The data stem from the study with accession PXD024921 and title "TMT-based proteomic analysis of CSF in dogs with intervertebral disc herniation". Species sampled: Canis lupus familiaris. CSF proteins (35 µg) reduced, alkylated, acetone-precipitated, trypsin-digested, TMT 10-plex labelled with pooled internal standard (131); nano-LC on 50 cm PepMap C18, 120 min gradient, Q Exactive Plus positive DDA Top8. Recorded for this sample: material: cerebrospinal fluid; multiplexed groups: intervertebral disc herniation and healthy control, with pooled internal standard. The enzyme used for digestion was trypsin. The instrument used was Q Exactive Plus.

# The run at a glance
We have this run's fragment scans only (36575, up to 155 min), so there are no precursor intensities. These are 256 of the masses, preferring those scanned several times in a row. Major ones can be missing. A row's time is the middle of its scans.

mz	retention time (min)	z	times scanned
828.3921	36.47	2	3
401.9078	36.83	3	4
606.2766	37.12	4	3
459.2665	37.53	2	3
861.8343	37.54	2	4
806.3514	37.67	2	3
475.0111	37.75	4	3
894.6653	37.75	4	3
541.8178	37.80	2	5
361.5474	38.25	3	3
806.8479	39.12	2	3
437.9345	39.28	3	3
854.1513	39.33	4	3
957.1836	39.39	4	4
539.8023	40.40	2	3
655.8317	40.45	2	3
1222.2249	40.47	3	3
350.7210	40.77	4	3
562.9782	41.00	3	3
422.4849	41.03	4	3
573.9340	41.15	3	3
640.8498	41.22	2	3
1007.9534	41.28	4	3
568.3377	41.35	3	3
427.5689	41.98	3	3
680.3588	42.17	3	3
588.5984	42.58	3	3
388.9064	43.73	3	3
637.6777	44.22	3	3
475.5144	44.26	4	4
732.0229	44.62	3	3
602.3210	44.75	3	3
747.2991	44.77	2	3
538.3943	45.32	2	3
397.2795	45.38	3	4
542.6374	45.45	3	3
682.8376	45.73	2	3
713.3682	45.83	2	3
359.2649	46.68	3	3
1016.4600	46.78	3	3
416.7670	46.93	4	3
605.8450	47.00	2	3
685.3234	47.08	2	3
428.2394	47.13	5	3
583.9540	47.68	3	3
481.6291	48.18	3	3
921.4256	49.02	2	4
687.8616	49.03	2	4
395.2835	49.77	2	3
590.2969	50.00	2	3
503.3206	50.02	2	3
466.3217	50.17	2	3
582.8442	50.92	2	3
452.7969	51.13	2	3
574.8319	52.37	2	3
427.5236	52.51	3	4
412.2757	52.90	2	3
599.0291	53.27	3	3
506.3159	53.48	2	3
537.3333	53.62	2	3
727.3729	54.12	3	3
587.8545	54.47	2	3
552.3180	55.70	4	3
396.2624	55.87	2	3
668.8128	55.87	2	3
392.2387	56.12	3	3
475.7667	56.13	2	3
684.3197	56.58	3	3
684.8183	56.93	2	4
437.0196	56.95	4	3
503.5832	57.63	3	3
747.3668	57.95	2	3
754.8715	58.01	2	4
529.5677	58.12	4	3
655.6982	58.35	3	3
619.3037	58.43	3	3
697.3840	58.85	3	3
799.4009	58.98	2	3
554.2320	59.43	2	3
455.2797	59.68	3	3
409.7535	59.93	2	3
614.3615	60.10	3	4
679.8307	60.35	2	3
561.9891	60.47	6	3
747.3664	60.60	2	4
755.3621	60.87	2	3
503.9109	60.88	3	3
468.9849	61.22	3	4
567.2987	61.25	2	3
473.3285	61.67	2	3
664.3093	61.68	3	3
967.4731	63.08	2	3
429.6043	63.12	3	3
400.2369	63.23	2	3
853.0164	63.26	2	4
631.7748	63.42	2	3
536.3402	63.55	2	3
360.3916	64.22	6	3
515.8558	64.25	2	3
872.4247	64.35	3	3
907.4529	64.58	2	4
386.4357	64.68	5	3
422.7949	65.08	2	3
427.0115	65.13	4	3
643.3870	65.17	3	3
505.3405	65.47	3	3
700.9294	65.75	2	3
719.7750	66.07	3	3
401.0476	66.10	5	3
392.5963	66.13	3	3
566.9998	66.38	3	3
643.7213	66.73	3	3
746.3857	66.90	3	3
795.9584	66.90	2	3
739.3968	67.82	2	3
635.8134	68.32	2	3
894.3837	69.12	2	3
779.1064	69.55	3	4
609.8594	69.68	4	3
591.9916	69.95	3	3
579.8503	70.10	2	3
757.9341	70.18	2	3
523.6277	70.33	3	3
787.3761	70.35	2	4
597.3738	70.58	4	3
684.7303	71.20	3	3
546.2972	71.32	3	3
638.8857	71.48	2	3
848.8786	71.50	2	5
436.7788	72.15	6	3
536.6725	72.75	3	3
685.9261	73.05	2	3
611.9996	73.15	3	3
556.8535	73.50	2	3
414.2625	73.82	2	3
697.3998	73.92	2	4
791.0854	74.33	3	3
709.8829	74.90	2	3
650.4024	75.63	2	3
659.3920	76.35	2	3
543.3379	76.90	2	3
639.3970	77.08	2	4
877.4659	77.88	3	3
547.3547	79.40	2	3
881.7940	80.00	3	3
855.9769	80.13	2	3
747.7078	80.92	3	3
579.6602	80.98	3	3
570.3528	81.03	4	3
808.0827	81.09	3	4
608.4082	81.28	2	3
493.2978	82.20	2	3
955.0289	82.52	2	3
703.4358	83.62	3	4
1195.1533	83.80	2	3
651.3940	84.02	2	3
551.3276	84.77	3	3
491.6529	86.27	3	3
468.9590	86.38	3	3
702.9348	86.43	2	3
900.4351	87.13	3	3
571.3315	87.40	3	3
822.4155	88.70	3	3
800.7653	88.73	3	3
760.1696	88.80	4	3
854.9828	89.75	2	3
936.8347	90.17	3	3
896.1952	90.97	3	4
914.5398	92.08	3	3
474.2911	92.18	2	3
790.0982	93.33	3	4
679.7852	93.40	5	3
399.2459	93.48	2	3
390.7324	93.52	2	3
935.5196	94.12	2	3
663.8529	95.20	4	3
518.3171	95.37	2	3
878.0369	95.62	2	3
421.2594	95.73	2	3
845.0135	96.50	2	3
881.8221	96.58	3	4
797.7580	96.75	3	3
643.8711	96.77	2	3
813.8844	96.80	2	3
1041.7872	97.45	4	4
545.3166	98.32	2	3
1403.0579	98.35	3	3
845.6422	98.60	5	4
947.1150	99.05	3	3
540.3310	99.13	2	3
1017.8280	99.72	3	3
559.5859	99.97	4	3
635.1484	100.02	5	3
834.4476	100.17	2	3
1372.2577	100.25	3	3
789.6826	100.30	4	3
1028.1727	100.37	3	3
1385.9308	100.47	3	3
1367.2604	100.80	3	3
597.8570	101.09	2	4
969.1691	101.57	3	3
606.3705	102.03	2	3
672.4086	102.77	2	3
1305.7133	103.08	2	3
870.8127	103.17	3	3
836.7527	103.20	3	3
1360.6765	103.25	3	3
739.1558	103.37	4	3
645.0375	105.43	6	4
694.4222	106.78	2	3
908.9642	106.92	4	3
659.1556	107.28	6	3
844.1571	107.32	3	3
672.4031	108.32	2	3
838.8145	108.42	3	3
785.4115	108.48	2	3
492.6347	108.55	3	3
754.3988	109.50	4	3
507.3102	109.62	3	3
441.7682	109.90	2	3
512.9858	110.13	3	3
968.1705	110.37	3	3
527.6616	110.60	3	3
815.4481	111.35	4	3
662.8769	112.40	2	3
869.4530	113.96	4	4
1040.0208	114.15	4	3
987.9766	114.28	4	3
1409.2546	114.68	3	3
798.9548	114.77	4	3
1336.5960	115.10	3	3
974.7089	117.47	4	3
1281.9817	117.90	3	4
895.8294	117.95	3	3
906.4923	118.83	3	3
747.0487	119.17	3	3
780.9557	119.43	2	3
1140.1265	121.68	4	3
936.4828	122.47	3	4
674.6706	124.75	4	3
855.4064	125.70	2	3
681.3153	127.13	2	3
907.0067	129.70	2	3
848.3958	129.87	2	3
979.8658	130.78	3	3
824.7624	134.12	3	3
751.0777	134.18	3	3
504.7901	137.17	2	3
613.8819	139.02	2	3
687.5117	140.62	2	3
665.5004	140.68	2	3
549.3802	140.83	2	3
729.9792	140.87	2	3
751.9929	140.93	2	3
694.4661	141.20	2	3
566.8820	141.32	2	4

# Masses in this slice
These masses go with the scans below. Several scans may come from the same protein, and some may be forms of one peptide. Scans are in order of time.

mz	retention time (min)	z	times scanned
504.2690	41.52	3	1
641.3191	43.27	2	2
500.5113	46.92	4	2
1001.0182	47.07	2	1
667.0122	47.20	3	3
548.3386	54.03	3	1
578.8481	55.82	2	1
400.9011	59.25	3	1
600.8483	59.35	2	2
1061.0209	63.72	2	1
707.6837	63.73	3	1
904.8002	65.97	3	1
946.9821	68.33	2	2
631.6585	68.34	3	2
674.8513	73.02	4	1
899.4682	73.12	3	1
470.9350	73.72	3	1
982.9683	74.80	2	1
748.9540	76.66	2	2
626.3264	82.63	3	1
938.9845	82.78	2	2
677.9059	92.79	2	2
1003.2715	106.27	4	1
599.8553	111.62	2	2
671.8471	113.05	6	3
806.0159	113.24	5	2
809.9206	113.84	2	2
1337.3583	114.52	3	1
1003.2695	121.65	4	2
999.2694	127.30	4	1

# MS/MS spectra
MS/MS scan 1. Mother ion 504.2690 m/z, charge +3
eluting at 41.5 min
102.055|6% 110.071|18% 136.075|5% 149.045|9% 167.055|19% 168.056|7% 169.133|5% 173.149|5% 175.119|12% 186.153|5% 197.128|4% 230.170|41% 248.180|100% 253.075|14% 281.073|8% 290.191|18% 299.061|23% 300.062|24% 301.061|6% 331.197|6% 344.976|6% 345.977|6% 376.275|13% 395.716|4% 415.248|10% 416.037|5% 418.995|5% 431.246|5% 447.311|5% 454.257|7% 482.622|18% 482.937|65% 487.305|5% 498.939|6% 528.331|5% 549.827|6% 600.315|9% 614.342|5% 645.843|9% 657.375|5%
Best match: [TMT6plex]-GQLEEM[Oxidation]SSRAR selected as M+2 - less likely, 25% / another sequence or form - more likely than not, 75%
Source protein: Apolipoprotein E (APOE, P18649), if the peptide is right
Peak annotations: 102.055 Imm-E | 175.119 y1 | 230.170 intact tag | 415.248 b2 | 528.331 b3 | 657.375 b4

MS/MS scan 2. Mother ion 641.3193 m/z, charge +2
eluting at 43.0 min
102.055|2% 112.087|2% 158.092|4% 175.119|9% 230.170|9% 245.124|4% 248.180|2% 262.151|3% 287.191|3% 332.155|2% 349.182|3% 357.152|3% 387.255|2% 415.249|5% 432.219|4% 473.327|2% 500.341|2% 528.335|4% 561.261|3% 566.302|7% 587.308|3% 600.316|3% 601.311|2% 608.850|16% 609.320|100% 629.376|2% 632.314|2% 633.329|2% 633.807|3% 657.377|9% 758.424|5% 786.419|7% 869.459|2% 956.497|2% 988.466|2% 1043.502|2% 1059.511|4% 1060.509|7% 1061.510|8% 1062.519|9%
Best match: [TMT6plex]-GQLEEM[Oxidation]SSR - almost certain, 99%
Source protein: Apolipoprotein E (APOE, P18649)
Peak annotations: 102.055 Imm-E | 112.087 Imm-R-NH3 | 158.092 y1-NH3 | 175.119 y1 | 230.170 intact tag | 245.124 y2-NH3 | 262.151 y2 | 287.191 b1 | 332.155 y3-NH3 | 349.182 y3 | 387.255 a2 | 415.249 b2 | 432.219 y4-CH4SO | 500.341 a3 | 528.335 b3 | 561.261 y5-CH4SO | 609.320 parent-CH4SO++ | 632.314 parent-H2O++ | 657.377 b4 | 758.424 a5 | 786.419 b5 | 869.459 b6-CH4SO

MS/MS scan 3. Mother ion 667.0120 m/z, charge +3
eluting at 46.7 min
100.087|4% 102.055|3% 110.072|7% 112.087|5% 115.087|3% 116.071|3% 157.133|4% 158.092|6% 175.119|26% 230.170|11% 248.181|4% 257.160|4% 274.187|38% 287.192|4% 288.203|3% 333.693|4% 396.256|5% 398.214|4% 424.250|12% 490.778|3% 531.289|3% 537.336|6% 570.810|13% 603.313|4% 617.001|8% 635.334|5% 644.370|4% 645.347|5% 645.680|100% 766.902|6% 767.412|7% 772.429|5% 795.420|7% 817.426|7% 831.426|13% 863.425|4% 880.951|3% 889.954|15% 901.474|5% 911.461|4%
Best match: [TMT6plex]-GHLEEM[Oxidation]REQIQEVR - almost certain, 99%
Source protein: Apolipoprotein E (APOE, P18649)
Peak annotations: 102.055 Imm-E | 110.072 Imm-H | 112.087 Imm-R-NH3 | 158.092 y1-NH3 | 175.119 y1 | 230.170 intact tag | 257.160 y2-NH3 | 274.187 y2 | 287.192 b1 | 333.693 b4++ | 396.256 a2 | 398.214 b5++ | 424.250 b2 | 531.289 y4 | 537.336 b3 | 644.370 y5 | 645.680 parent-CH4SO+++ | 772.429 y6 | 795.420 b5 | 863.425 b12++ | 901.474 y7

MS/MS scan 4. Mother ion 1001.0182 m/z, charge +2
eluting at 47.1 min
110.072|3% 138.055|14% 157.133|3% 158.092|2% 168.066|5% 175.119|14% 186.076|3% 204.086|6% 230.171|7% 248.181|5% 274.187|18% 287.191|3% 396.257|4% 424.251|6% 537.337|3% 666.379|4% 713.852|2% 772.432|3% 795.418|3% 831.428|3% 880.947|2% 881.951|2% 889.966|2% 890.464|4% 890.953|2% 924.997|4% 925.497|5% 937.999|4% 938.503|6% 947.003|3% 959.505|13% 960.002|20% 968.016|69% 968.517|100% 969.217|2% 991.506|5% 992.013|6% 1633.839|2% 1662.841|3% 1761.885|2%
Best match: [TMT6plex]-GHLEEM[Oxidation]REQIQEVR selected as M+2 - almost certain, 99%
Source protein: Apolipoprotein E (APOE, P18649)
Peak annotations: 110.072 Imm-H | 158.092 y1-NH3 | 175.119 y1 | 230.171 intact tag | 274.187 y2 | 287.191 b1 | 396.257 a2 | 424.251 b2 | 537.337 b3 | 666.379 b4 | 772.432 y6 | 795.418 b5 | 968.016 parent-CH4SO++ | 968.517 parent-CH4SO++ isotope | 991.506 parent-NH3++ | 992.013 parent-NH3++ isotope

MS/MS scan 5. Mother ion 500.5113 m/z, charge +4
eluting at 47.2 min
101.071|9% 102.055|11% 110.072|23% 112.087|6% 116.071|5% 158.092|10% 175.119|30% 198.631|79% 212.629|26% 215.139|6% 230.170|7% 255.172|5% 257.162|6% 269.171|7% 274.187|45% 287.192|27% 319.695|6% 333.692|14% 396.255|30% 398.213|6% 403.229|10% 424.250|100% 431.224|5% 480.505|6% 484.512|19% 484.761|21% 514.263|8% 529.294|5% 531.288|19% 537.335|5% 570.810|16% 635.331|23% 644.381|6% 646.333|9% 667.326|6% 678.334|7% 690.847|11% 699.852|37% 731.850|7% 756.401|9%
Same neutral mass as scan 3, in a different charge state. Recurring here: scan 3's b1, b2, b3, b4++, b5++, y1, y2 and y4.
Best match: [TMT6plex]-GHLEEM[Oxidation]REQIQEVR - almost certain, 99%
Source protein: Apolipoprotein E (APOE, P18649)
Peak annotations: 101.071 Imm-Q | 102.055 Imm-E | 110.072 Imm-H | 112.087 Imm-R-NH3 | 158.092 y1-NH3 | 175.119 y1 | 212.629 b2++ | 230.170 intact tag | 257.162 y2-NH3 | 269.171 b3++ | 274.187 y2 | 287.192 b1 | 333.692 b4++ | 396.255 a2 | 398.213 b5++ | 403.229 y3 | 424.250 b2 | 484.512 parent-CH4SO++++ | 484.761 parent-CH4SO++++ isotope | 514.263 y4-NH3 | 529.294 y8++ | 531.288 y4 | 537.335 b3 | 635.331 y10-CH4SO++ | 667.326 y10++ | 678.334 b9++ | 699.852 y11-CH4SO++ | 731.850 y11++

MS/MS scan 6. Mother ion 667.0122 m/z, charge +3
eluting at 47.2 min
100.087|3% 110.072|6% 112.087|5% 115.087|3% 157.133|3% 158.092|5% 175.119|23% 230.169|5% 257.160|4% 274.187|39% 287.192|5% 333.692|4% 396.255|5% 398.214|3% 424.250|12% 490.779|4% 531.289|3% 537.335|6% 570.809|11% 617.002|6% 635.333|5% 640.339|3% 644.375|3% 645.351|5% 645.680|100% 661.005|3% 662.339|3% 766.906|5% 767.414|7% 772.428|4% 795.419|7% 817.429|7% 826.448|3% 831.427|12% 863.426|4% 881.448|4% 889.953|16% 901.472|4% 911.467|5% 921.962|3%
The same precursor as scan 3. The peaks in common include scan 3's b5++, b12++, y1, y2, y4, y5, y6 and y7.
Best match: [TMT6plex]-GHLEEM[Oxidation]REQIQEVR - almost certain, 99%
Source protein: Apolipoprotein E (APOE, P18649)
Peak annotations: 110.072 Imm-H | 112.087 Imm-R-NH3 | 158.092 y1-NH3 | 175.119 y1 | 230.169 intact tag | 257.160 y2-NH3 | 274.187 y2 | 287.192 b1 | 333.692 b4++ | 396.255 a2 | 398.214 b5++ | 424.250 b2 | 531.289 y4 | 537.335 b3 | 644.375 y5 | 645.680 parent-CH4SO+++ | 661.005 parent-H2O+++ | 772.428 y6 | 795.419 b5 | 863.426 b12++ | 901.472 y7

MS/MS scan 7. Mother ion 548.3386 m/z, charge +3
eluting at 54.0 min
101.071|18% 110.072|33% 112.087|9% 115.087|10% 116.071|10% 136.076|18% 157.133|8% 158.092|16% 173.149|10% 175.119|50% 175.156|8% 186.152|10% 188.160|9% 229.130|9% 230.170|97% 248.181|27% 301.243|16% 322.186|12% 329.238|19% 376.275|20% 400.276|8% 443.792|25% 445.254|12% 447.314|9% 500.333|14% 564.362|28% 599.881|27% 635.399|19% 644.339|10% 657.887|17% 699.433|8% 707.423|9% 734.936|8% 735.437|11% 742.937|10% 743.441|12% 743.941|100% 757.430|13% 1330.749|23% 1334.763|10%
Best match: [TMT6plex]-VAK[TMT6plex]ELQAAQAR - almost certain, 99%
Source protein: Apolipoprotein E (APOE, P18649)
Peak annotations: 101.071 Imm-Q | 112.087 Imm-R-NH3 | 158.092 y1-NH3 | 175.119 y1 | 229.130 y2-NH3 | 230.170 intact tag | 301.243 a1 | 329.238 b1 | 400.276 b2 | 443.792 b4++ | 445.254 y4 | 500.333 b5++ | 564.362 b6++ | 599.881 b7++ | 635.399 b8++ | 657.887 y10++ | 699.433 b9++ | 757.430 y7

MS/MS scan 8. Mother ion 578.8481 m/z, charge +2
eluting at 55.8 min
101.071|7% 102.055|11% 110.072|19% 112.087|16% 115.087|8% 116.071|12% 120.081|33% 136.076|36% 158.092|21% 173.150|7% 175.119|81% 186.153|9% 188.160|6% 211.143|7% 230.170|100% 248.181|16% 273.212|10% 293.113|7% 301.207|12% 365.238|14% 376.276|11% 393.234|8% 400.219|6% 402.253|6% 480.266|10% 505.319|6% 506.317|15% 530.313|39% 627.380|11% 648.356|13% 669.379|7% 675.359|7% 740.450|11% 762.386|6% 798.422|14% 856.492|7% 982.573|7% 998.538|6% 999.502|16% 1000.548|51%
Best match: [TMT6plex]-ATQPLLER - highly likely, 95%
Source protein: Apolipoprotein E (APOE, P18649)
Peak annotations: 101.071 Imm-Q | 102.055 Imm-E | 112.087 Imm-R-NH3 | 158.092 y1-NH3 | 175.119 y1 | 230.170 intact tag | 273.212 a1 | 301.207 b1 | 400.219 y3-NH3 | 402.253 b2 | 530.313 b3 | 627.380 y5 | 740.450 b5 | 856.492 y7 | 982.573 b7

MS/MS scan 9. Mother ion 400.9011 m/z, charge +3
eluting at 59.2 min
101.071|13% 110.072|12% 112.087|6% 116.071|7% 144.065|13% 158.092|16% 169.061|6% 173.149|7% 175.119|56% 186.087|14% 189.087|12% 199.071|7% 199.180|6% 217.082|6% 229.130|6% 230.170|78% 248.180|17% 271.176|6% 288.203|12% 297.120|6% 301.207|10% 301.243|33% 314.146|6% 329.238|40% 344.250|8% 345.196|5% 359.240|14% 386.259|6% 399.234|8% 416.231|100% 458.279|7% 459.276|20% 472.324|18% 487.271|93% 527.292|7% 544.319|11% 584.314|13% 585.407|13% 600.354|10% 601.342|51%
Best match: [TMT6plex]-ADALGQQLR - almost certain, 99%
Source protein: Apolipoprotein E (APOE, P18649)
Peak annotations: 101.071 Imm-Q | 112.087 Imm-R-NH3 | 158.092 y1-NH3 | 175.119 y1 | 186.087 internal-GQ | 230.170 intact tag | 271.176 y2-NH3 | 288.203 y2 | 301.207 b1 | 314.146 internal-GQQ | 399.234 y3-NH3 | 416.231 b2 | 459.276 a3 | 487.271 b3 | 527.292 y4-NH3 | 544.319 y4 | 584.314 y5-NH3 | 600.354 b4 | 601.342 y5

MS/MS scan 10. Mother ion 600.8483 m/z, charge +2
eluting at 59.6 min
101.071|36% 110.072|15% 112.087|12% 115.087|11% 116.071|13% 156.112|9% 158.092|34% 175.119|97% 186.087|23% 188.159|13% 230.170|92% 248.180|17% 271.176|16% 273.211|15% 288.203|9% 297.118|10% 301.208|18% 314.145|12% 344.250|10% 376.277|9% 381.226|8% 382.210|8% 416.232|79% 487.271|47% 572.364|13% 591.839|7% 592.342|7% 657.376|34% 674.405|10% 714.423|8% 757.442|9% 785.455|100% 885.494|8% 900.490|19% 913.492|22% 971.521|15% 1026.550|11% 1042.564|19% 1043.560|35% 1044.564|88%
The same neutral mass as scan 9, in a different charge state and at about the same time. Shared peaks include that scan's b1, b2, b3, y1 and y2.
Best match: [TMT6plex]-ADALGQQLR - almost certain, 99%
Source protein: Apolipoprotein E (APOE, P18649)
Peak annotations: 101.071 Imm-Q | 112.087 Imm-R-NH3 | 158.092 y1-NH3 | 175.119 y1 | 186.087 internal-GQ | 230.170 intact tag | 271.176 y2-NH3 | 273.211 a1 | 288.203 y2 | 301.208 b1 | 314.145 internal-GQQ | 416.232 b2 | 487.271 b3 | 591.839 parent-H2O++ | 592.342 parent-NH3++ | 657.376 b5 | 714.423 y6 | 785.455 y7 | 885.494 a7 | 900.490 y8 | 913.492 b7

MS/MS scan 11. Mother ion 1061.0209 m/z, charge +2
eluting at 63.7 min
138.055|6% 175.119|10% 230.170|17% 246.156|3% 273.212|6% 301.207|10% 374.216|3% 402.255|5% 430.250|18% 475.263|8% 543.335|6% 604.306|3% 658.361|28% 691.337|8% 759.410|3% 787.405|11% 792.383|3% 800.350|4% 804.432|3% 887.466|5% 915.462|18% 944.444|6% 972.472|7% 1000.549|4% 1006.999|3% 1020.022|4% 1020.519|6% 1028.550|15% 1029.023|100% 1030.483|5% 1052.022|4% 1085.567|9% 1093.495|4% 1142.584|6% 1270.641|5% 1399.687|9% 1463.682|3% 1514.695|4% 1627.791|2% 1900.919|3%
Best match: [TMT6plex]-AELDEQLGPM[Oxidation]TSETQAR - almost certain, 99%
Source protein: Apolipoprotein E (APOE, P18649)
Peak annotations: 175.119 y1 | 230.170 intact tag | 246.156 y2 | 273.212 a1 | 301.207 b1 | 374.216 y3 | 402.255 a2 | 430.250 b2 | 475.263 y4 | 543.335 b3 | 604.306 y5 | 658.361 b4 | 691.337 y6 | 759.410 a5 | 787.405 b5 | 792.383 y7 | 887.466 a6 | 915.462 b6 | 972.472 y9-CH4SO | 1000.549 a7 | 1028.550 b7 | 1029.023 parent-CH4SO++ | 1052.022 parent-H2O++ | 1085.567 b8 | 1093.495 y10 | 1142.584 y11-CH4SO | 1270.641 y12-CH4SO | 1399.687 y13-CH4SO | 1463.682 y13 | 1627.791 y15-CH4SO

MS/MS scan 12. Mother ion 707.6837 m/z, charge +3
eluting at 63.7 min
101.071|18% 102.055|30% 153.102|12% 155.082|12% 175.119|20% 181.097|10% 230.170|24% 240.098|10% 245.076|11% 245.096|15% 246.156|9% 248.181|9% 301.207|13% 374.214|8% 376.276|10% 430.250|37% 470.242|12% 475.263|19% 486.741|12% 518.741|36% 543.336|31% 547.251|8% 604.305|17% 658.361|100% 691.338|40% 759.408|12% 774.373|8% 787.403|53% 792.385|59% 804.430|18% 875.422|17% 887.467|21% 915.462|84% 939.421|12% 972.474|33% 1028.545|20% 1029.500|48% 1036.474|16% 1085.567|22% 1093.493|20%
Same neutral mass as scan 11, in a different charge state and at about the same time. Recurring here: scan 11's y1, y2, y3, y4, y5, y6, y7 and y10.
Best match: [TMT6plex]-AELDEQLGPM[Oxidation]TSETQAR - almost certain, 99%
Source protein: Apolipoprotein E (APOE, P18649)
Peak annotations: 101.071 Imm-Q | 102.055 Imm-E | 155.082 internal-GP | 175.119 y1 | 230.170 intact tag | 245.076 internal-DE | 245.096 internal-PM[Oxidation] | 246.156 y2 | 301.207 b1 | 374.214 y3 | 430.250 b2 | 475.263 y4 | 486.741 y9-CH4SO++ | 518.741 y9++ | 543.336 b3 | 547.251 y10++ | 604.305 y5 | 658.361 b4 | 691.338 y6 | 759.408 a5 | 774.373 y7-H2O | 787.403 b5 | 792.385 y7 | 875.422 y8-CH4SO | 887.467 a6 | 915.462 b6 | 939.421 y8 | 972.474 y9-CH4SO | 1028.545 b7 | 1029.500 y10-CH4SO | 1036.474 y9 | 1085.567 b8 | 1093.493 y10

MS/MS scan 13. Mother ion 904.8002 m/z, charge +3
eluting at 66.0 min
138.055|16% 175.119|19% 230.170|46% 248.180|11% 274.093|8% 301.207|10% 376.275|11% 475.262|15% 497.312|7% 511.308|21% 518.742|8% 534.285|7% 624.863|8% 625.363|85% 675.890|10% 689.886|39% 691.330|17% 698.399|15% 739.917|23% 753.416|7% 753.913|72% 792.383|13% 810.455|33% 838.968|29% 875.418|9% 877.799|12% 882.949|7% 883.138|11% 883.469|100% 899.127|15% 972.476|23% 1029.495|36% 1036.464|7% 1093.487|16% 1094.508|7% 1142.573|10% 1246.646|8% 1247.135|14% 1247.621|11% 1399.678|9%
Compared with scan 12, this peptide measures about 591.35 Da heavier. Shared peaks include scan 12's b1, y1, y4, y6, y7, y9, y9++ and y10.
Best match: [TMT6plex]-AYK[TMT6plex]AELDEQLGPM[Oxidation]TSETQAR - almost certain, 98%
Source protein: Apolipoprotein E (APOE, P18649)
Peak annotations: 175.119 y1 | 230.170 intact tag | 301.207 b1 | 475.262 y4 | 511.308 b5++ | 518.742 y9++ | 625.363 b7++ | 689.886 b8++ | 691.330 y6 | 753.913 b9++ | 792.383 y7 | 810.455 b10++ | 838.968 b11++ | 875.418 y8-CH4SO | 883.469 parent-CH4SO+++ | 899.127 parent-NH3+++ | 972.476 y9-CH4SO | 1029.495 y10-CH4SO | 1036.464 y9 | 1093.487 y10 | 1142.573 y11-CH4SO | 1399.678 y13-CH4SO

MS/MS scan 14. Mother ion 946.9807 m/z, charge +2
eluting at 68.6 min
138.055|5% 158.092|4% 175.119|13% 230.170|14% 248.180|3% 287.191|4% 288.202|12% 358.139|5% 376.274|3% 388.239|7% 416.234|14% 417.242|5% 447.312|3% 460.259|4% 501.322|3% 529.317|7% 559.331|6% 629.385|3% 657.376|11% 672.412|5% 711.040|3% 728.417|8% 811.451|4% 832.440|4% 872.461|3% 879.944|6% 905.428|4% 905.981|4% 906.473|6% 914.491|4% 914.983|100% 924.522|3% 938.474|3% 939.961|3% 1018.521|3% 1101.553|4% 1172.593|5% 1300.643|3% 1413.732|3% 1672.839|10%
Best match: [TMT6plex]-GELQAM[Oxidation]LGQSSEELR - almost certain, 99%
Source protein: Apolipoprotein E (APOE, P18649)
Peak annotations: 158.092 y1-NH3 | 175.119 y1 | 230.170 intact tag | 287.191 b1 | 288.202 y2 | 388.239 a2 | 416.234 b2 | 417.242 y3 | 501.322 a3 | 529.317 b3 | 629.385 a4 | 657.376 b4 | 728.417 b5 | 811.451 b6-CH4SO | 905.428 y8 | 914.983 parent-CH4SO++ | 938.474 parent-NH3++ | 1018.521 y9 | 1101.553 y10-CH4SO | 1172.593 y11-CH4SO | 1300.643 y12-CH4SO | 1413.732 y13-CH4SO

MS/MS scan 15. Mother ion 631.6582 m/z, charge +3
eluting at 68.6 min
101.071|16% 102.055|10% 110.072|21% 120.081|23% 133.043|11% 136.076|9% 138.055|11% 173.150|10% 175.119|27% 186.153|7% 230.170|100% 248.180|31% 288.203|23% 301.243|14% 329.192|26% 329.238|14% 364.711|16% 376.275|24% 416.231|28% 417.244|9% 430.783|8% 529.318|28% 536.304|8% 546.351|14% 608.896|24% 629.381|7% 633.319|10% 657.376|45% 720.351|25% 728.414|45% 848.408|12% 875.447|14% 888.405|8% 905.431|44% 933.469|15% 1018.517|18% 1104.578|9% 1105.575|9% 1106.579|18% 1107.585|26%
The same neutral mass as scan 14, in a different charge state and at about the same time. The peaks in common include scan 14's b3, b4, b5, y1, y2, y3, y8 and y9.
Best match: [TMT6plex]-GELQAM[Oxidation]LGQSSEELR - almost certain, 99%
Source protein: Apolipoprotein E (APOE, P18649)
Peak annotations: 101.071 Imm-Q | 102.055 Imm-E | 175.119 y1 | 230.170 intact tag | 288.203 y2 | 416.231 b2 | 417.244 y3 | 529.318 b3 | 629.381 a4 | 633.319 y5 | 657.376 b4 | 720.351 y6 | 728.414 b5 | 848.408 y7 | 875.447 b6 | 888.405 y8-NH3 | 905.431 y8 | 1018.517 y9

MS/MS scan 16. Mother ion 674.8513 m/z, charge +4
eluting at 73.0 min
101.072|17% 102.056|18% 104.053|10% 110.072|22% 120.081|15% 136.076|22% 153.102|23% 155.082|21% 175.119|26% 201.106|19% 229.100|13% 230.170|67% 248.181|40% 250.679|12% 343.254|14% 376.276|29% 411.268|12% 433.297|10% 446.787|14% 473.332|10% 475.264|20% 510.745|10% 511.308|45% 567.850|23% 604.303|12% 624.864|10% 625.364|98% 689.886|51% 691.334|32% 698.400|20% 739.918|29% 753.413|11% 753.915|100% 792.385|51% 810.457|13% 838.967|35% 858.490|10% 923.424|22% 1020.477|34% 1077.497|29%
Relative to scan 13, this peptide measures about 16.00 Da lighter. Shared peaks include that scan's b8++, b9++, b10++, b11++, y1, y4, y6 and y7. Moved by the same mass, divided by the ion's charge: scan 13's y9 to 1020.477, y9++ to 510.745, y10 to 1077.497.
Best match: [TMT6plex]-AYK[TMT6plex]AELDEQLGPMTSETQAR - highly likely, 90%
Source protein: Apolipoprotein E (APOE, P18649)
Peak annotations: 101.072 Imm-Q | 102.056 Imm-E | 104.053 Imm-M | 136.076 Imm-Y | 155.082 internal-GP | 175.119 y1 | 201.106 internal-PM-CO | 229.100 internal-PM | 230.170 intact tag | 411.268 b3++ | 446.787 b4++ | 475.264 y4 | 510.745 y9++ | 511.308 b5++ | 567.850 b6++ | 604.303 y5 | 625.364 b7++ | 689.886 b8++ | 691.334 y6 | 753.915 b9++ | 792.385 y7 | 810.457 b10++ | 838.967 b11++ | 923.424 y8 | 1020.477 y9 | 1077.497 y10

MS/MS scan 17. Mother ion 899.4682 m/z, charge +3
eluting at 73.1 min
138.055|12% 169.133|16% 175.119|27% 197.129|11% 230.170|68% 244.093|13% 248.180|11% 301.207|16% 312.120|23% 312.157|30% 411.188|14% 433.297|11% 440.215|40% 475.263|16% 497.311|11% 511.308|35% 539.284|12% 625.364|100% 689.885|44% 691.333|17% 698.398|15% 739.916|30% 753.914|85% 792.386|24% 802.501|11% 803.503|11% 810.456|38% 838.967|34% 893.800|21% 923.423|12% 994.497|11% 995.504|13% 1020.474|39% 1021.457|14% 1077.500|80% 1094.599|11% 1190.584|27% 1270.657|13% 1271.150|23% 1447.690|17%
Same neutral mass as scan 16, in a different charge state and at about the same time. Shared peaks include scan 16's b11++, y1, y4, y6, y7, y8, y9 and y10.
Best match: [TMT6plex]-AYK[TMT6plex]AELDEQLGPMTSETQAR - almost certain, 99%
Source protein: Apolipoprotein E (APOE, P18649)
Peak annotations: 175.119 y1 | 230.170 intact tag | 301.207 b1 | 475.263 y4 | 511.308 b5++ | 625.364 b7++ | 689.885 b8++ | 691.333 y6 | 753.914 b9++ | 792.386 y7 | 810.456 b10++ | 838.967 b11++ | 893.800 parent-NH3+++ | 923.423 y8 | 1020.474 y9 | 1077.500 y10 | 1190.584 y11 | 1447.690 y13

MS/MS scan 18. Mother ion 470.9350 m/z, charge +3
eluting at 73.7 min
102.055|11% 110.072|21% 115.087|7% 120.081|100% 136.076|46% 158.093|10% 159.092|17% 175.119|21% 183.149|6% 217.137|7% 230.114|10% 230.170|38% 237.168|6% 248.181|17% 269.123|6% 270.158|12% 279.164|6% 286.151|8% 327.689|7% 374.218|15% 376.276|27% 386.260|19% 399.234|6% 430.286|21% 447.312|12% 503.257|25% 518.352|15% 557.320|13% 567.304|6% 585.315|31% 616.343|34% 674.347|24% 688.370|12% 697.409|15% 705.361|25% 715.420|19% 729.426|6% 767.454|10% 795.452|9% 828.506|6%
Best match: ERLWPLLEQAR - almost certain, 99%
Source protein: Apolipoprotein E (APOE, P18649)
Peak annotations: 102.055 a1 | 158.093 y1-NH3 | 159.092 Imm-W | 175.119 y1 | 269.123 b2-NH3 | 286.151 b2 | 374.218 y3 | 399.234 b3 | 503.257 y4 | 557.320 a4 | 567.304 b4-H2O | 585.315 b4 | 616.343 y5 | 729.426 y6 | 767.454 a6 | 795.452 b6

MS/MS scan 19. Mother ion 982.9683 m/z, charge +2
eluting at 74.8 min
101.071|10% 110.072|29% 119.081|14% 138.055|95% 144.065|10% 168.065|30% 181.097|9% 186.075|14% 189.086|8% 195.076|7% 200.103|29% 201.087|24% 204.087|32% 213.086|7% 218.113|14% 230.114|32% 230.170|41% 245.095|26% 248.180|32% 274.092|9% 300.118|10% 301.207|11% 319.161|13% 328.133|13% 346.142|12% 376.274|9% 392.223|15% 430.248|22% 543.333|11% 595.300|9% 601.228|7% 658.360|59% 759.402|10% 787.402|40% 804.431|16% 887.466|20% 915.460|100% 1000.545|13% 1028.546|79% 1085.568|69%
Compared with scan 11, this peptide measures about 156.11 Da lighter. Shared peaks include that scan's b1, b2, b3, b4, b5, b6, b7 and b8. Moved by the same mass: scan 11's y3 to 218.113 (y2 here), y4 to 319.161 (y3 here).
Best match: [TMT6plex]-AELDEQLGPM[Oxidation]TSETQA - highly likely, 90% / [TMT6plex]-AELDEQLGP[Oxidation]MTSETQA - less likely, 10%
Same sequence; the site is what is uncertain.
Source protein: Apolipoprotein E (APOE, P18649)
Peak annotations (first sequence): 101.071 Imm-Q | 189.086 internal-TS | 200.103 y2-H2O | 201.087 y2-NH3 | 218.113 y2 | 230.114 internal-TQ | 230.170 intact tag | 245.095 internal-PM[Oxidation] | 301.207 b1 | 319.161 y3 | 328.133 internal-PM[Oxidation]T-H2O | 346.142 internal-PM[Oxidation]T | 430.248 b2 | 543.333 b3 | 658.360 b4 | 787.402 b5 | 887.466 a6 | 915.460 b6 | 1000.545 a7 | 1028.546 b7 | 1085.568 b8

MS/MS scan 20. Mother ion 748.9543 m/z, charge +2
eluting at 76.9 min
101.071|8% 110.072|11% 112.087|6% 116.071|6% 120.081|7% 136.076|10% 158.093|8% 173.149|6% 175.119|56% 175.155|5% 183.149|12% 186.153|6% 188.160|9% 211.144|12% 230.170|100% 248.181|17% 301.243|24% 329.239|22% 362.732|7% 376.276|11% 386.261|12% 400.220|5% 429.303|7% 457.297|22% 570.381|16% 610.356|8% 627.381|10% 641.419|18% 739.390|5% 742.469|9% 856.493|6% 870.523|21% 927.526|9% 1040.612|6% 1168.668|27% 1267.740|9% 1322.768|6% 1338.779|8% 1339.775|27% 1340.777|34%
Against scan 8, the neutral mass is about 340.21 Da heavier. Shared peaks include that scan's y1, y5 and y7. Moved by the same mass: that scan's b1 to 641.419 (b5 here), b2 to 742.469 (b6 here), b3 to 870.523 (b7 here).
Best match: [TMT6plex]-VGALATQPLLER - almost certain, 99%
Source protein: Apolipoprotein E (APOE, P18649)
Peak annotations: 101.071 Imm-Q | 112.087 Imm-R-NH3 | 158.093 y1-NH3 | 175.119 y1 | 183.149 internal-PL-CO | 211.144 internal-PL | 230.170 intact tag | 301.243 a1 | 329.239 b1 | 386.261 b2 | 400.220 y3-NH3 | 429.303 a3 | 457.297 b3 | 570.381 b4 | 610.356 y5-NH3 | 627.381 y5 | 641.419 b5 | 742.469 b6 | 856.493 y7 | 870.523 b7 | 927.526 y8 | 1040.612 y9 | 1168.668 y11

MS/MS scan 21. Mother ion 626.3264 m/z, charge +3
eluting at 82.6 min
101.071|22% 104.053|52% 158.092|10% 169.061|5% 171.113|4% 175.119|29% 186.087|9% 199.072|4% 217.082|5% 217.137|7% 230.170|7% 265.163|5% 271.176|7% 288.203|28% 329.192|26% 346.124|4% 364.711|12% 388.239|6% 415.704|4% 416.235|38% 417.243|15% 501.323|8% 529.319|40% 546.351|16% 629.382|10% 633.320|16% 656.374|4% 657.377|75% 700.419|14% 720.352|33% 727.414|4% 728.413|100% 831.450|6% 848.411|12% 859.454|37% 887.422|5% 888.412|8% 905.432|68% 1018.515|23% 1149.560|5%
Against scan 14, this peptide measures about 15.99 Da lighter. Recurring here: scan 14's b3, b4, b5, y1, y2, y3, y8 and y9.
Best match: [TMT6plex]-GELQAMLGQSSEELR - almost certain, 99%
Source protein: Apolipoprotein E (APOE, P18649)
Peak annotations: 101.071 Imm-Q | 104.053 Imm-M | 158.092 y1-NH3 | 171.113 internal-LG | 175.119 y1 | 186.087 internal-GQ | 199.072 internal-SE-H2O | 217.082 internal-SE | 230.170 intact tag | 271.176 y2-NH3 | 288.203 y2 | 346.124 internal-SEE | 388.239 a2 | 415.704 y7-H2O++ | 416.235 b2 | 417.243 y3 | 501.323 a3 | 529.319 b3 | 629.382 a4 | 633.320 y5 | 657.377 b4 | 700.419 a5 | 720.352 y6 | 728.413 b5 | 848.411 y7 | 859.454 b6 | 887.422 y8-H2O | 888.412 y8-NH3 | 905.432 y8 | 1018.515 y9 | 1149.560 y10

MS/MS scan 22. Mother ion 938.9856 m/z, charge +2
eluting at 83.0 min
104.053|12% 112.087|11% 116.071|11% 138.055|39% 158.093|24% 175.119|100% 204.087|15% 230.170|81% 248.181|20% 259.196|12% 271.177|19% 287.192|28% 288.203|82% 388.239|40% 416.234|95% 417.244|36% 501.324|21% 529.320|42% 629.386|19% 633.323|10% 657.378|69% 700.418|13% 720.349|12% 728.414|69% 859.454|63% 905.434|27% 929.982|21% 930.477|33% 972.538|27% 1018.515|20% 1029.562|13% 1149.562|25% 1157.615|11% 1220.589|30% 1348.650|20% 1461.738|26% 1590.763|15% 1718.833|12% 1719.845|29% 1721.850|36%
Same neutral mass as scan 21, in a different charge state and at about the same time. Shared peaks include that scan's y1, y2, y3, y5, y6, y8, y9 and y10.
Best match: [TMT6plex]-GELQAMLGQSSEELR - almost certain, 99%
Source protein: Apolipoprotein E (APOE, P18649)
Peak annotations: 104.053 Imm-M | 112.087 Imm-R-NH3 | 158.093 y1-NH3 | 175.119 y1 | 230.170 intact tag | 259.196 a1 | 271.177 y2-NH3 | 287.192 b1 | 288.203 y2 | 388.239 a2 | 416.234 b2 | 417.244 y3 | 501.324 a3 | 529.320 b3 | 629.386 a4 | 633.323 y5 | 657.378 b4 | 700.418 a5 | 720.349 y6 | 728.414 b5 | 859.454 b6 | 905.434 y8 | 929.982 parent-H2O++ | 930.477 parent-NH3++ | 972.538 b7 | 1018.515 y9 | 1029.562 b8 | 1149.562 y10 | 1157.615 b9 | 1220.589 y11 | 1348.650 y12 | 1461.738 y13

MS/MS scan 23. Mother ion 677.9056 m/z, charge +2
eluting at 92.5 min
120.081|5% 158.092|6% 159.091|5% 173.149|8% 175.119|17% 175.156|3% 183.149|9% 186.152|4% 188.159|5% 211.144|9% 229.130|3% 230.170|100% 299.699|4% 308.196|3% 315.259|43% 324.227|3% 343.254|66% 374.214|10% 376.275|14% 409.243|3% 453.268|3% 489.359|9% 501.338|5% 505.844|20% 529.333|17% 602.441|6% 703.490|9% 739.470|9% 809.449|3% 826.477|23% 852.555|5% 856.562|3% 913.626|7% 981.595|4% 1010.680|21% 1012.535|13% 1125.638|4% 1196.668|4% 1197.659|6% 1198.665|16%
Relative to scan 18, this peptide measures about 55.99 Da lighter. The peaks in common include scan 18's y1 and y3. Shifted by that mass: that scan's b3 to 343.254 (b1 here), b4 to 529.333 (b2 here), b6 to 739.470 (b4 here).
Best match: [TMT6plex]-LWPLLEQAR - almost certain, 99%
Source protein: Apolipoprotein E (APOE, P18649)
Peak annotations: 158.092 y1-NH3 | 159.091 Imm-W | 175.119 y1 | 183.149 internal-PL-CO | 211.144 internal-PL | 229.130 y2-NH3 | 230.170 intact tag | 315.259 a1 | 324.227 internal-PLL | 343.254 b1 | 374.214 y3 | 453.268 internal-PLLE | 501.338 a2 | 529.333 b2 | 739.470 b4 | 809.449 y7-NH3 | 826.477 y7 | 852.555 b5 | 981.595 b6
Looks chimeric with: [TMT6plex]-LPPLTLLK[TMT6plex] (2+), giving 376.275 y1 | 489.359 y2 | 602.441 y3 | 703.490 y4 | 913.626 y6 | 1010.680 y7

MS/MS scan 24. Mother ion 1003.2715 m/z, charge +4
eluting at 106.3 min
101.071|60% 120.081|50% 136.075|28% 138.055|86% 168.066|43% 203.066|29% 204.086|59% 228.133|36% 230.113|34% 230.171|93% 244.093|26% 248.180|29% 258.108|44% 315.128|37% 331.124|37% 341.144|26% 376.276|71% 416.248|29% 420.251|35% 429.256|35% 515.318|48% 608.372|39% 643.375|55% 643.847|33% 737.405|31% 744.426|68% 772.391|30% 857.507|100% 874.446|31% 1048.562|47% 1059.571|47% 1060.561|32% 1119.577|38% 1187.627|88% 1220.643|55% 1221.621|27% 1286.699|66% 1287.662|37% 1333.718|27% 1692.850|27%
Best match: [TMT6plex]-WVQTLSDQVQEGVLNTQVTQELTALM[Oxidation]DETMK[TMT6plex] - highly likely, 90%
Source protein: Apolipoprotein E (APOE, P18649)
Peak annotations: 101.071 Imm-Q | 230.171 intact tag | 315.128 internal-QEG | 331.124 internal-SDQ | 376.276 y1 | 416.248 b1 | 515.318 b2 | 608.372 y3 | 643.375 b3 | 737.405 y4 | 744.426 b4 | 857.507 b5 | 1048.562 y7-CH4SO | 1059.571 b7 | 1187.627 b8 | 1220.643 y9-CH4SO | 1286.699 b9 | 1333.718 y10-CH4SO

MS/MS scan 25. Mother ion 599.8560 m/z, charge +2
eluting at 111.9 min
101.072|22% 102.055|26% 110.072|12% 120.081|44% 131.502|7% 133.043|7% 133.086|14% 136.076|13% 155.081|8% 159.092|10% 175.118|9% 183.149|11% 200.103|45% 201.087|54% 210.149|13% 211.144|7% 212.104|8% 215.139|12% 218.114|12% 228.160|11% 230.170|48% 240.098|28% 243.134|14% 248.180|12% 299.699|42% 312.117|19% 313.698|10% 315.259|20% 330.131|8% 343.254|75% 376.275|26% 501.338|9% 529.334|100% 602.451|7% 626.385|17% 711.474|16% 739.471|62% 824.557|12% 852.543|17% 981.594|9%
Compared with scan 23, the neutral mass is about 156.10 Da lighter. Recurring here: scan 23's b1, b2, b4, b5 and b6. Shifted by that mass: scan 23's y3 to 218.114 (y2 here).
Best match: [TMT6plex]-LWPLLEQA - almost certain, 99%
Source protein: Apolipoprotein E (APOE, P18649)
Peak annotations: 101.072 Imm-Q | 102.055 Imm-E | 159.092 Imm-W | 183.149 internal-PL-CO | 200.103 y2-H2O | 201.087 y2-NH3 | 211.144 internal-PL | 215.139 internal-LE-CO | 218.114 y2 | 230.170 intact tag | 243.134 internal-LE | 315.259 a1 | 330.131 y3-NH3 | 343.254 b1 | 501.338 a2 | 529.334 b2 | 626.385 b3 | 711.474 a4 | 739.471 b4 | 824.557 a5 | 852.543 b5 | 981.594 b6

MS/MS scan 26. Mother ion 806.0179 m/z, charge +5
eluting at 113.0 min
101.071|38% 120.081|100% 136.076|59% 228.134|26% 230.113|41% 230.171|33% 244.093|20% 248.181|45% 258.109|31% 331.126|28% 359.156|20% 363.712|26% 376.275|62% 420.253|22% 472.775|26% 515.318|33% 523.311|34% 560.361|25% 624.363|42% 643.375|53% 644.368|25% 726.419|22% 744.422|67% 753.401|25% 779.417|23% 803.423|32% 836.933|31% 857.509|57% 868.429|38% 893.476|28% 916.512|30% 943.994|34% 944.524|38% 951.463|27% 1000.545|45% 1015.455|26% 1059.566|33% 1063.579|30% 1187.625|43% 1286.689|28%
Relative to scan 24, this peptide measures about 16.00 Da heavier. Recurring here: that scan's b2, b3, b4, b5, b7, b8, b9 and y1. Moved by the same mass: scan 24's y3 to 624.363, y4 to 753.401.
Best match: [TMT6plex]-WVQTLSDQVQEGVLNTQVTQELTALM[Oxidation]DETM[Oxidation]K[TMT6plex] - highly likely, 90%
Source protein: Apolipoprotein E (APOE, P18649)
Peak annotations: 101.071 Imm-Q | 228.134 internal-VQ | 230.113 internal-QT | 230.171 intact tag | 244.093 internal-DQ | 258.109 internal-QE | 331.126 internal-SDQ | 359.156 internal-TQE | 376.275 y1 | 515.318 b2 | 523.311 y2 | 560.361 y3-CH4SO | 624.363 y3 | 643.375 b3 | 726.419 b4-H2O | 744.422 b4 | 753.401 y4 | 857.509 b5 | 868.429 y5 | 951.463 y6-CH4SO | 1015.455 y6 | 1059.566 b7 | 1187.625 b8 | 1286.689 b9

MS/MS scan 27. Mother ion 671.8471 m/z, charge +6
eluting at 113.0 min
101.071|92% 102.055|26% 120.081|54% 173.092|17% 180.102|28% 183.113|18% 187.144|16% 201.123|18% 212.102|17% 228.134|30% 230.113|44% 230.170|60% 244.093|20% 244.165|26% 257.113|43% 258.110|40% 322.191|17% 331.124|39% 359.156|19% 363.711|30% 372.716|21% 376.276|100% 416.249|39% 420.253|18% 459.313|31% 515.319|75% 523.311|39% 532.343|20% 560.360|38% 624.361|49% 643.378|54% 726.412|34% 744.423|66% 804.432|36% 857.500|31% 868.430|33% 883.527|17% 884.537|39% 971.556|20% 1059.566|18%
Same neutral mass as scan 26, at another charge and at about the same time. Shared peaks include scan 26's b3, b4, b5, b7, y1, y2, y3 and y5.
Best match: [TMT6plex]-WVQTLSDQVQEGVLNTQVTQELTALM[Oxidation]DETM[Oxidation]K[TMT6plex] - highly likely, 90%
Source protein: Apolipoprotein E (APOE, P18649)
Peak annotations: 101.071 Imm-Q | 102.055 Imm-E | 230.170 intact tag | 331.124 internal-SDQ | 359.156 internal-TQE | 376.276 y1 | 416.249 b1 | 459.313 y2-CH4SO | 515.319 b2 | 523.311 y2 | 560.360 y3-CH4SO | 624.361 y3 | 643.378 b3 | 726.412 b4-H2O | 744.423 b4 | 804.432 y5-CH4SO | 857.500 b5 | 868.430 y5 | 1059.566 b7

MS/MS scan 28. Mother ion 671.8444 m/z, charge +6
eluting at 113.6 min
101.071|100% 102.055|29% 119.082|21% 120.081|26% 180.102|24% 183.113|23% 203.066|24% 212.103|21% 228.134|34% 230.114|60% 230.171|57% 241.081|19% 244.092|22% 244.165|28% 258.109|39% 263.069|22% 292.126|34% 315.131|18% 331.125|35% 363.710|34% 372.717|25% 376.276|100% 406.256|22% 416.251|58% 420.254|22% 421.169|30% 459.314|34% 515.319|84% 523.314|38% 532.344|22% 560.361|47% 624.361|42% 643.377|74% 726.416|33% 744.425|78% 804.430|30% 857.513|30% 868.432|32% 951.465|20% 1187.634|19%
Same precursor as scan 27. Recurring here: scan 27's b2, b3, b4, b5, y1, y2, y3 and y5.
Best match: [TMT6plex]-WVQTLSDQVQEGVLNTQVTQELTALM[Oxidation]DETM[Oxidation]K[TMT6plex] - highly likely, 90%
Source protein: Apolipoprotein E (APOE, P18649)
Peak annotations: 101.071 Imm-Q | 102.055 Imm-E | 230.171 intact tag | 315.131 internal-QEG | 331.125 internal-SDQ | 376.276 y1 | 416.251 b1 | 459.314 y2-CH4SO | 515.319 b2 | 523.314 y2 | 560.361 y3-CH4SO | 624.361 y3 | 643.377 b3 | 726.416 b4-H2O | 744.425 b4 | 804.430 y5-CH4SO | 857.513 b5 | 868.432 y5 | 951.465 y6-CH4SO | 1187.634 b8

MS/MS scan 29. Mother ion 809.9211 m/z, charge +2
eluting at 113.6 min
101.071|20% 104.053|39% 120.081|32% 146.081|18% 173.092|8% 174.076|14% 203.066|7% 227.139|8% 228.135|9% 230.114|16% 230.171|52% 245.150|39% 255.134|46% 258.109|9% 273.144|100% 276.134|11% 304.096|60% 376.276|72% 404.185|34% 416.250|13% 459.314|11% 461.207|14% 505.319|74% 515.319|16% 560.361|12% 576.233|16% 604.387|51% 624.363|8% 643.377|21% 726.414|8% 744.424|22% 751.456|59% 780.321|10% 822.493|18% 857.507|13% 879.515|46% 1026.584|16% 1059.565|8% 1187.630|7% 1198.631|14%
Relative to scan 24, the neutral mass is about 2391.23 Da lighter. The peaks in common include that scan's b1, b2, b3, b4, b5, b7 and b8.
Best match: [TMT6plex]-WVQTLSDQVQEG - highly likely, 85% / another sequence or form - less likely, 15%
Source protein: Apolipoprotein E (APOE, P18649)
Peak annotations: 101.071 Imm-Q | 230.171 intact tag | 416.250 b1 | 515.319 b2 | 643.377 b3 | 726.414 b4-H2O | 744.424 b4 | 857.507 b5 | 1059.565 b7 | 1187.630 b8

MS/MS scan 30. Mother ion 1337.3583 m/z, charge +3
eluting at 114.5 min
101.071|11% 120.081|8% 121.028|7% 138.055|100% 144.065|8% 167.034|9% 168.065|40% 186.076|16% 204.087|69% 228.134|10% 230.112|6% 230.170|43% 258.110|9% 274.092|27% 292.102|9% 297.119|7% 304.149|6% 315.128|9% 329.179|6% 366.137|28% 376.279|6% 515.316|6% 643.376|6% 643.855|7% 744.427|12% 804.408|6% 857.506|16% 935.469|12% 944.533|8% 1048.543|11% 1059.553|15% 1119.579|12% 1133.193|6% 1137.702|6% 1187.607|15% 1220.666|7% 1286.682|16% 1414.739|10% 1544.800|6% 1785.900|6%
Best match: [TMT6plex]-WVQTLSDQVQEGVLNTQVTQELTALM[Oxidation]DETMK[TMT6plex] - about even, 45% / [TMT6plex]-WVQTLSDQVQEGVLNTQVTQELTALMDETM[Oxidation]K[TMT6plex] - about even, 40%
Same sequence; the site is what is uncertain.
Source protein: Apolipoprotein E (APOE, P18649)
Peak annotations (first sequence): 101.071 Imm-Q | 230.170 intact tag | 376.279 y1 | 515.316 b2 | 643.376 b3 | 744.427 b4 | 857.506 b5 | 935.469 y6-CH4SO | 944.533 b6 | 1048.543 y7-CH4SO | 1059.553 b7 | 1119.579 y8-CH4SO | 1187.607 b8 | 1286.682 b9 | 1414.739 b10

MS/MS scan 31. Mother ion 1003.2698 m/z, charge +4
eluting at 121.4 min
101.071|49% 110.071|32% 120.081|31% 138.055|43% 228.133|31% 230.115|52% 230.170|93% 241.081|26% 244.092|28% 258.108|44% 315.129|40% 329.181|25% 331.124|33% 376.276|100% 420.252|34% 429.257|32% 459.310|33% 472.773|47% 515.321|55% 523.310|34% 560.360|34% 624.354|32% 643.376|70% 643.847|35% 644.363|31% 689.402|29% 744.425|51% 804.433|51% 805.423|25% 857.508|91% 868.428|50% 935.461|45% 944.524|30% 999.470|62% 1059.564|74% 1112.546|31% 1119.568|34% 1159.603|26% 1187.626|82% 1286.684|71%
The same precursor as scan 24, but 15 min later. A modification may sit on another residue here, which would move the fragments between the two sites. The peaks in common include that scan's b2, b3, b4, b5, b7, b8, b9 and y1.
Best match: [TMT6plex]-WVQTLSDQVQEGVLNTQVTQELTALMDETM[Oxidation]K[TMT6plex] - highly likely, 90%
Source protein: Apolipoprotein E (APOE, P18649)
Peak annotations: 101.071 Imm-Q | 228.133 internal-VQ | 230.115 internal-QT | 230.170 intact tag | 244.092 internal-DQ | 258.108 internal-QE | 315.129 internal-QEG | 329.181 internal-VQT | 331.124 internal-SDQ | 376.276 y1 | 459.310 y2-CH4SO | 515.321 b2 | 523.310 y2 | 560.360 y3-CH4SO | 624.354 y3 | 643.376 b3 | 689.402 y4-CH4SO | 744.425 b4 | 804.433 y5-CH4SO | 857.508 b5 | 868.428 y5 | 999.470 y6 | 1059.564 b7 | 1112.546 y7 | 1187.626 b8 | 1286.684 b9

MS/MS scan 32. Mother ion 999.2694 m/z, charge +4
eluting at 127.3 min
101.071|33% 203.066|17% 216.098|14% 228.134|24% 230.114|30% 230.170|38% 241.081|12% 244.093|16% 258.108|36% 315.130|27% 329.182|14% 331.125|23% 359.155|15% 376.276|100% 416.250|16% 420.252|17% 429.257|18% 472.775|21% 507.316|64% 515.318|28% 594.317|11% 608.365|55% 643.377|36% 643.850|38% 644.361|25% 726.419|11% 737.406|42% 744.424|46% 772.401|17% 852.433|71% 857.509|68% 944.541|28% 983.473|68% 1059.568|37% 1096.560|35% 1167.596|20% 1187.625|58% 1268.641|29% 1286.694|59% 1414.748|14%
Relative to scan 31, this peptide measures about 16.00 Da lighter. The peaks in common include that scan's b2, b3, b4, b5, b7, b8, b9 and y1. Shifted by that mass: that scan's y2 to 507.316, y3 to 608.365, y5 to 852.433, y6 to 983.473, y7 to 1096.560.
Best match: [TMT6plex]-WVQTLSDQVQEGVLNTQVTQELTALMDETMK[TMT6plex] - almost certain, 99%
Source protein: Apolipoprotein E (APOE, P18649)
Peak annotations: 101.071 Imm-Q | 203.066 internal-SD | 216.098 internal-NT | 228.134 internal-VQ | 230.114 internal-QT | 230.170 intact tag | 244.093 internal-DQ | 258.108 internal-QE | 315.130 internal-QEG | 329.182 internal-VQT | 331.125 internal-SDQ | 359.155 internal-TQE | 376.276 y1 | 416.250 b1 | 507.316 y2 | 515.318 b2 | 608.365 y3 | 643.377 b3 | 726.419 b4-H2O | 737.406 y4 | 744.424 b4 | 852.433 y5 | 857.509 b5 | 944.541 b6 | 983.473 y6 | 1059.568 b7 | 1096.560 y7 | 1167.596 y8 | 1187.625 b8 | 1268.641 y9 | 1286.694 b9 | 1414.748 b10

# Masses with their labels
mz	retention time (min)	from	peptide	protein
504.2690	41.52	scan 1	[TMT6plex]-GQLEEM[Oxidation]SSRAR selected as M+2 (only a guess)	APOE, if the peptide is right
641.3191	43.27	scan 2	[TMT6plex]-GQLEEM[Oxidation]SSR	APOE
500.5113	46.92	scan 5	[TMT6plex]-GHLEEM[Oxidation]REQIQEVR	APOE
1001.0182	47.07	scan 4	[TMT6plex]-GHLEEM[Oxidation]REQIQEVR selected as M+2	APOE
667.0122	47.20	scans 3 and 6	[TMT6plex]-GHLEEM[Oxidation]REQIQEVR	APOE
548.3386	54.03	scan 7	[TMT6plex]-VAK[TMT6plex]ELQAAQAR	APOE
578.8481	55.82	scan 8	[TMT6plex]-ATQPLLER	APOE
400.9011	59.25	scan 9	[TMT6plex]-ADALGQQLR	APOE
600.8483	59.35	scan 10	[TMT6plex]-ADALGQQLR	APOE
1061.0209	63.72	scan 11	[TMT6plex]-AELDEQLGPM[Oxidation]TSETQAR	APOE
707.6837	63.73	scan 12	[TMT6plex]-AELDEQLGPM[Oxidation]TSETQAR	APOE
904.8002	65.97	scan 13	[TMT6plex]-AYK[TMT6plex]AELDEQLGPM[Oxidation]TSETQAR	APOE
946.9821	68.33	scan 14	[TMT6plex]-GELQAM[Oxidation]LGQSSEELR	APOE
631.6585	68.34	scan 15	[TMT6plex]-GELQAM[Oxidation]LGQSSEELR	APOE
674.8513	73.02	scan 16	[TMT6plex]-AYK[TMT6plex]AELDEQLGPMTSETQAR	APOE
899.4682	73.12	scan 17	[TMT6plex]-AYK[TMT6plex]AELDEQLGPMTSETQAR	APOE
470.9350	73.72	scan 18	ERLWPLLEQAR	APOE
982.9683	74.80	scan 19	[TMT6plex]-AELDEQLGPM[Oxidation]TSETQA (site uncertain)	APOE
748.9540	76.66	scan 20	[TMT6plex]-VGALATQPLLER	APOE
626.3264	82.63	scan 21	[TMT6plex]-GELQAMLGQSSEELR	APOE
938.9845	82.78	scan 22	[TMT6plex]-GELQAMLGQSSEELR	APOE
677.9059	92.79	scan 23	[TMT6plex]-LWPLLEQAR	APOE
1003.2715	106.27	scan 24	[TMT6plex]-WVQTLSDQVQEGVLNTQVTQELTALM[Oxidation]DETMK[TMT6plex]	APOE
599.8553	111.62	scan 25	[TMT6plex]-LWPLLEQA	APOE
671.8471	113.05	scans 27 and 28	[TMT6plex]-WVQTLSDQVQEGVLNTQVTQELTALM[Oxidation]DETM[Oxidation]K[TMT6plex]	APOE
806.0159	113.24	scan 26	[TMT6plex]-WVQTLSDQVQEGVLNTQVTQELTALM[Oxidation]DETM[Oxidation]K[TMT6plex]	APOE
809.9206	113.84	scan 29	[TMT6plex]-WVQTLSDQVQEG	APOE
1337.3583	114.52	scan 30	[TMT6plex]-WVQTLSDQVQEGVLNTQVTQELTALM[Oxidation]DETMK[TMT6plex] (site uncertain)	APOE
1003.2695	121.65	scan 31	[TMT6plex]-WVQTLSDQVQEGVLNTQVTQELTALMDETM[Oxidation]K[TMT6plex]	APOE
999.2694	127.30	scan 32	[TMT6plex]-WVQTLSDQVQEGVLNTQVTQELTALMDETMK[TMT6plex]	APOE

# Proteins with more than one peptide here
- Scans 2, 3, 4, 5, 6, 7, 8, 9, 10, 11, 12, 13, 14, 15, 16, 17, 18, 19, 20, 21, 22, 23, 24, 25, 26, 27, 28, 29, 30, 31 and 32: 15 peptides of Apolipoprotein E (APOE, P18649). These scans cover residues 63-93, 97-127, 144-158, 203-213, 219-248 and 251-264 of its 323 residues. Scan 1 may belong here too.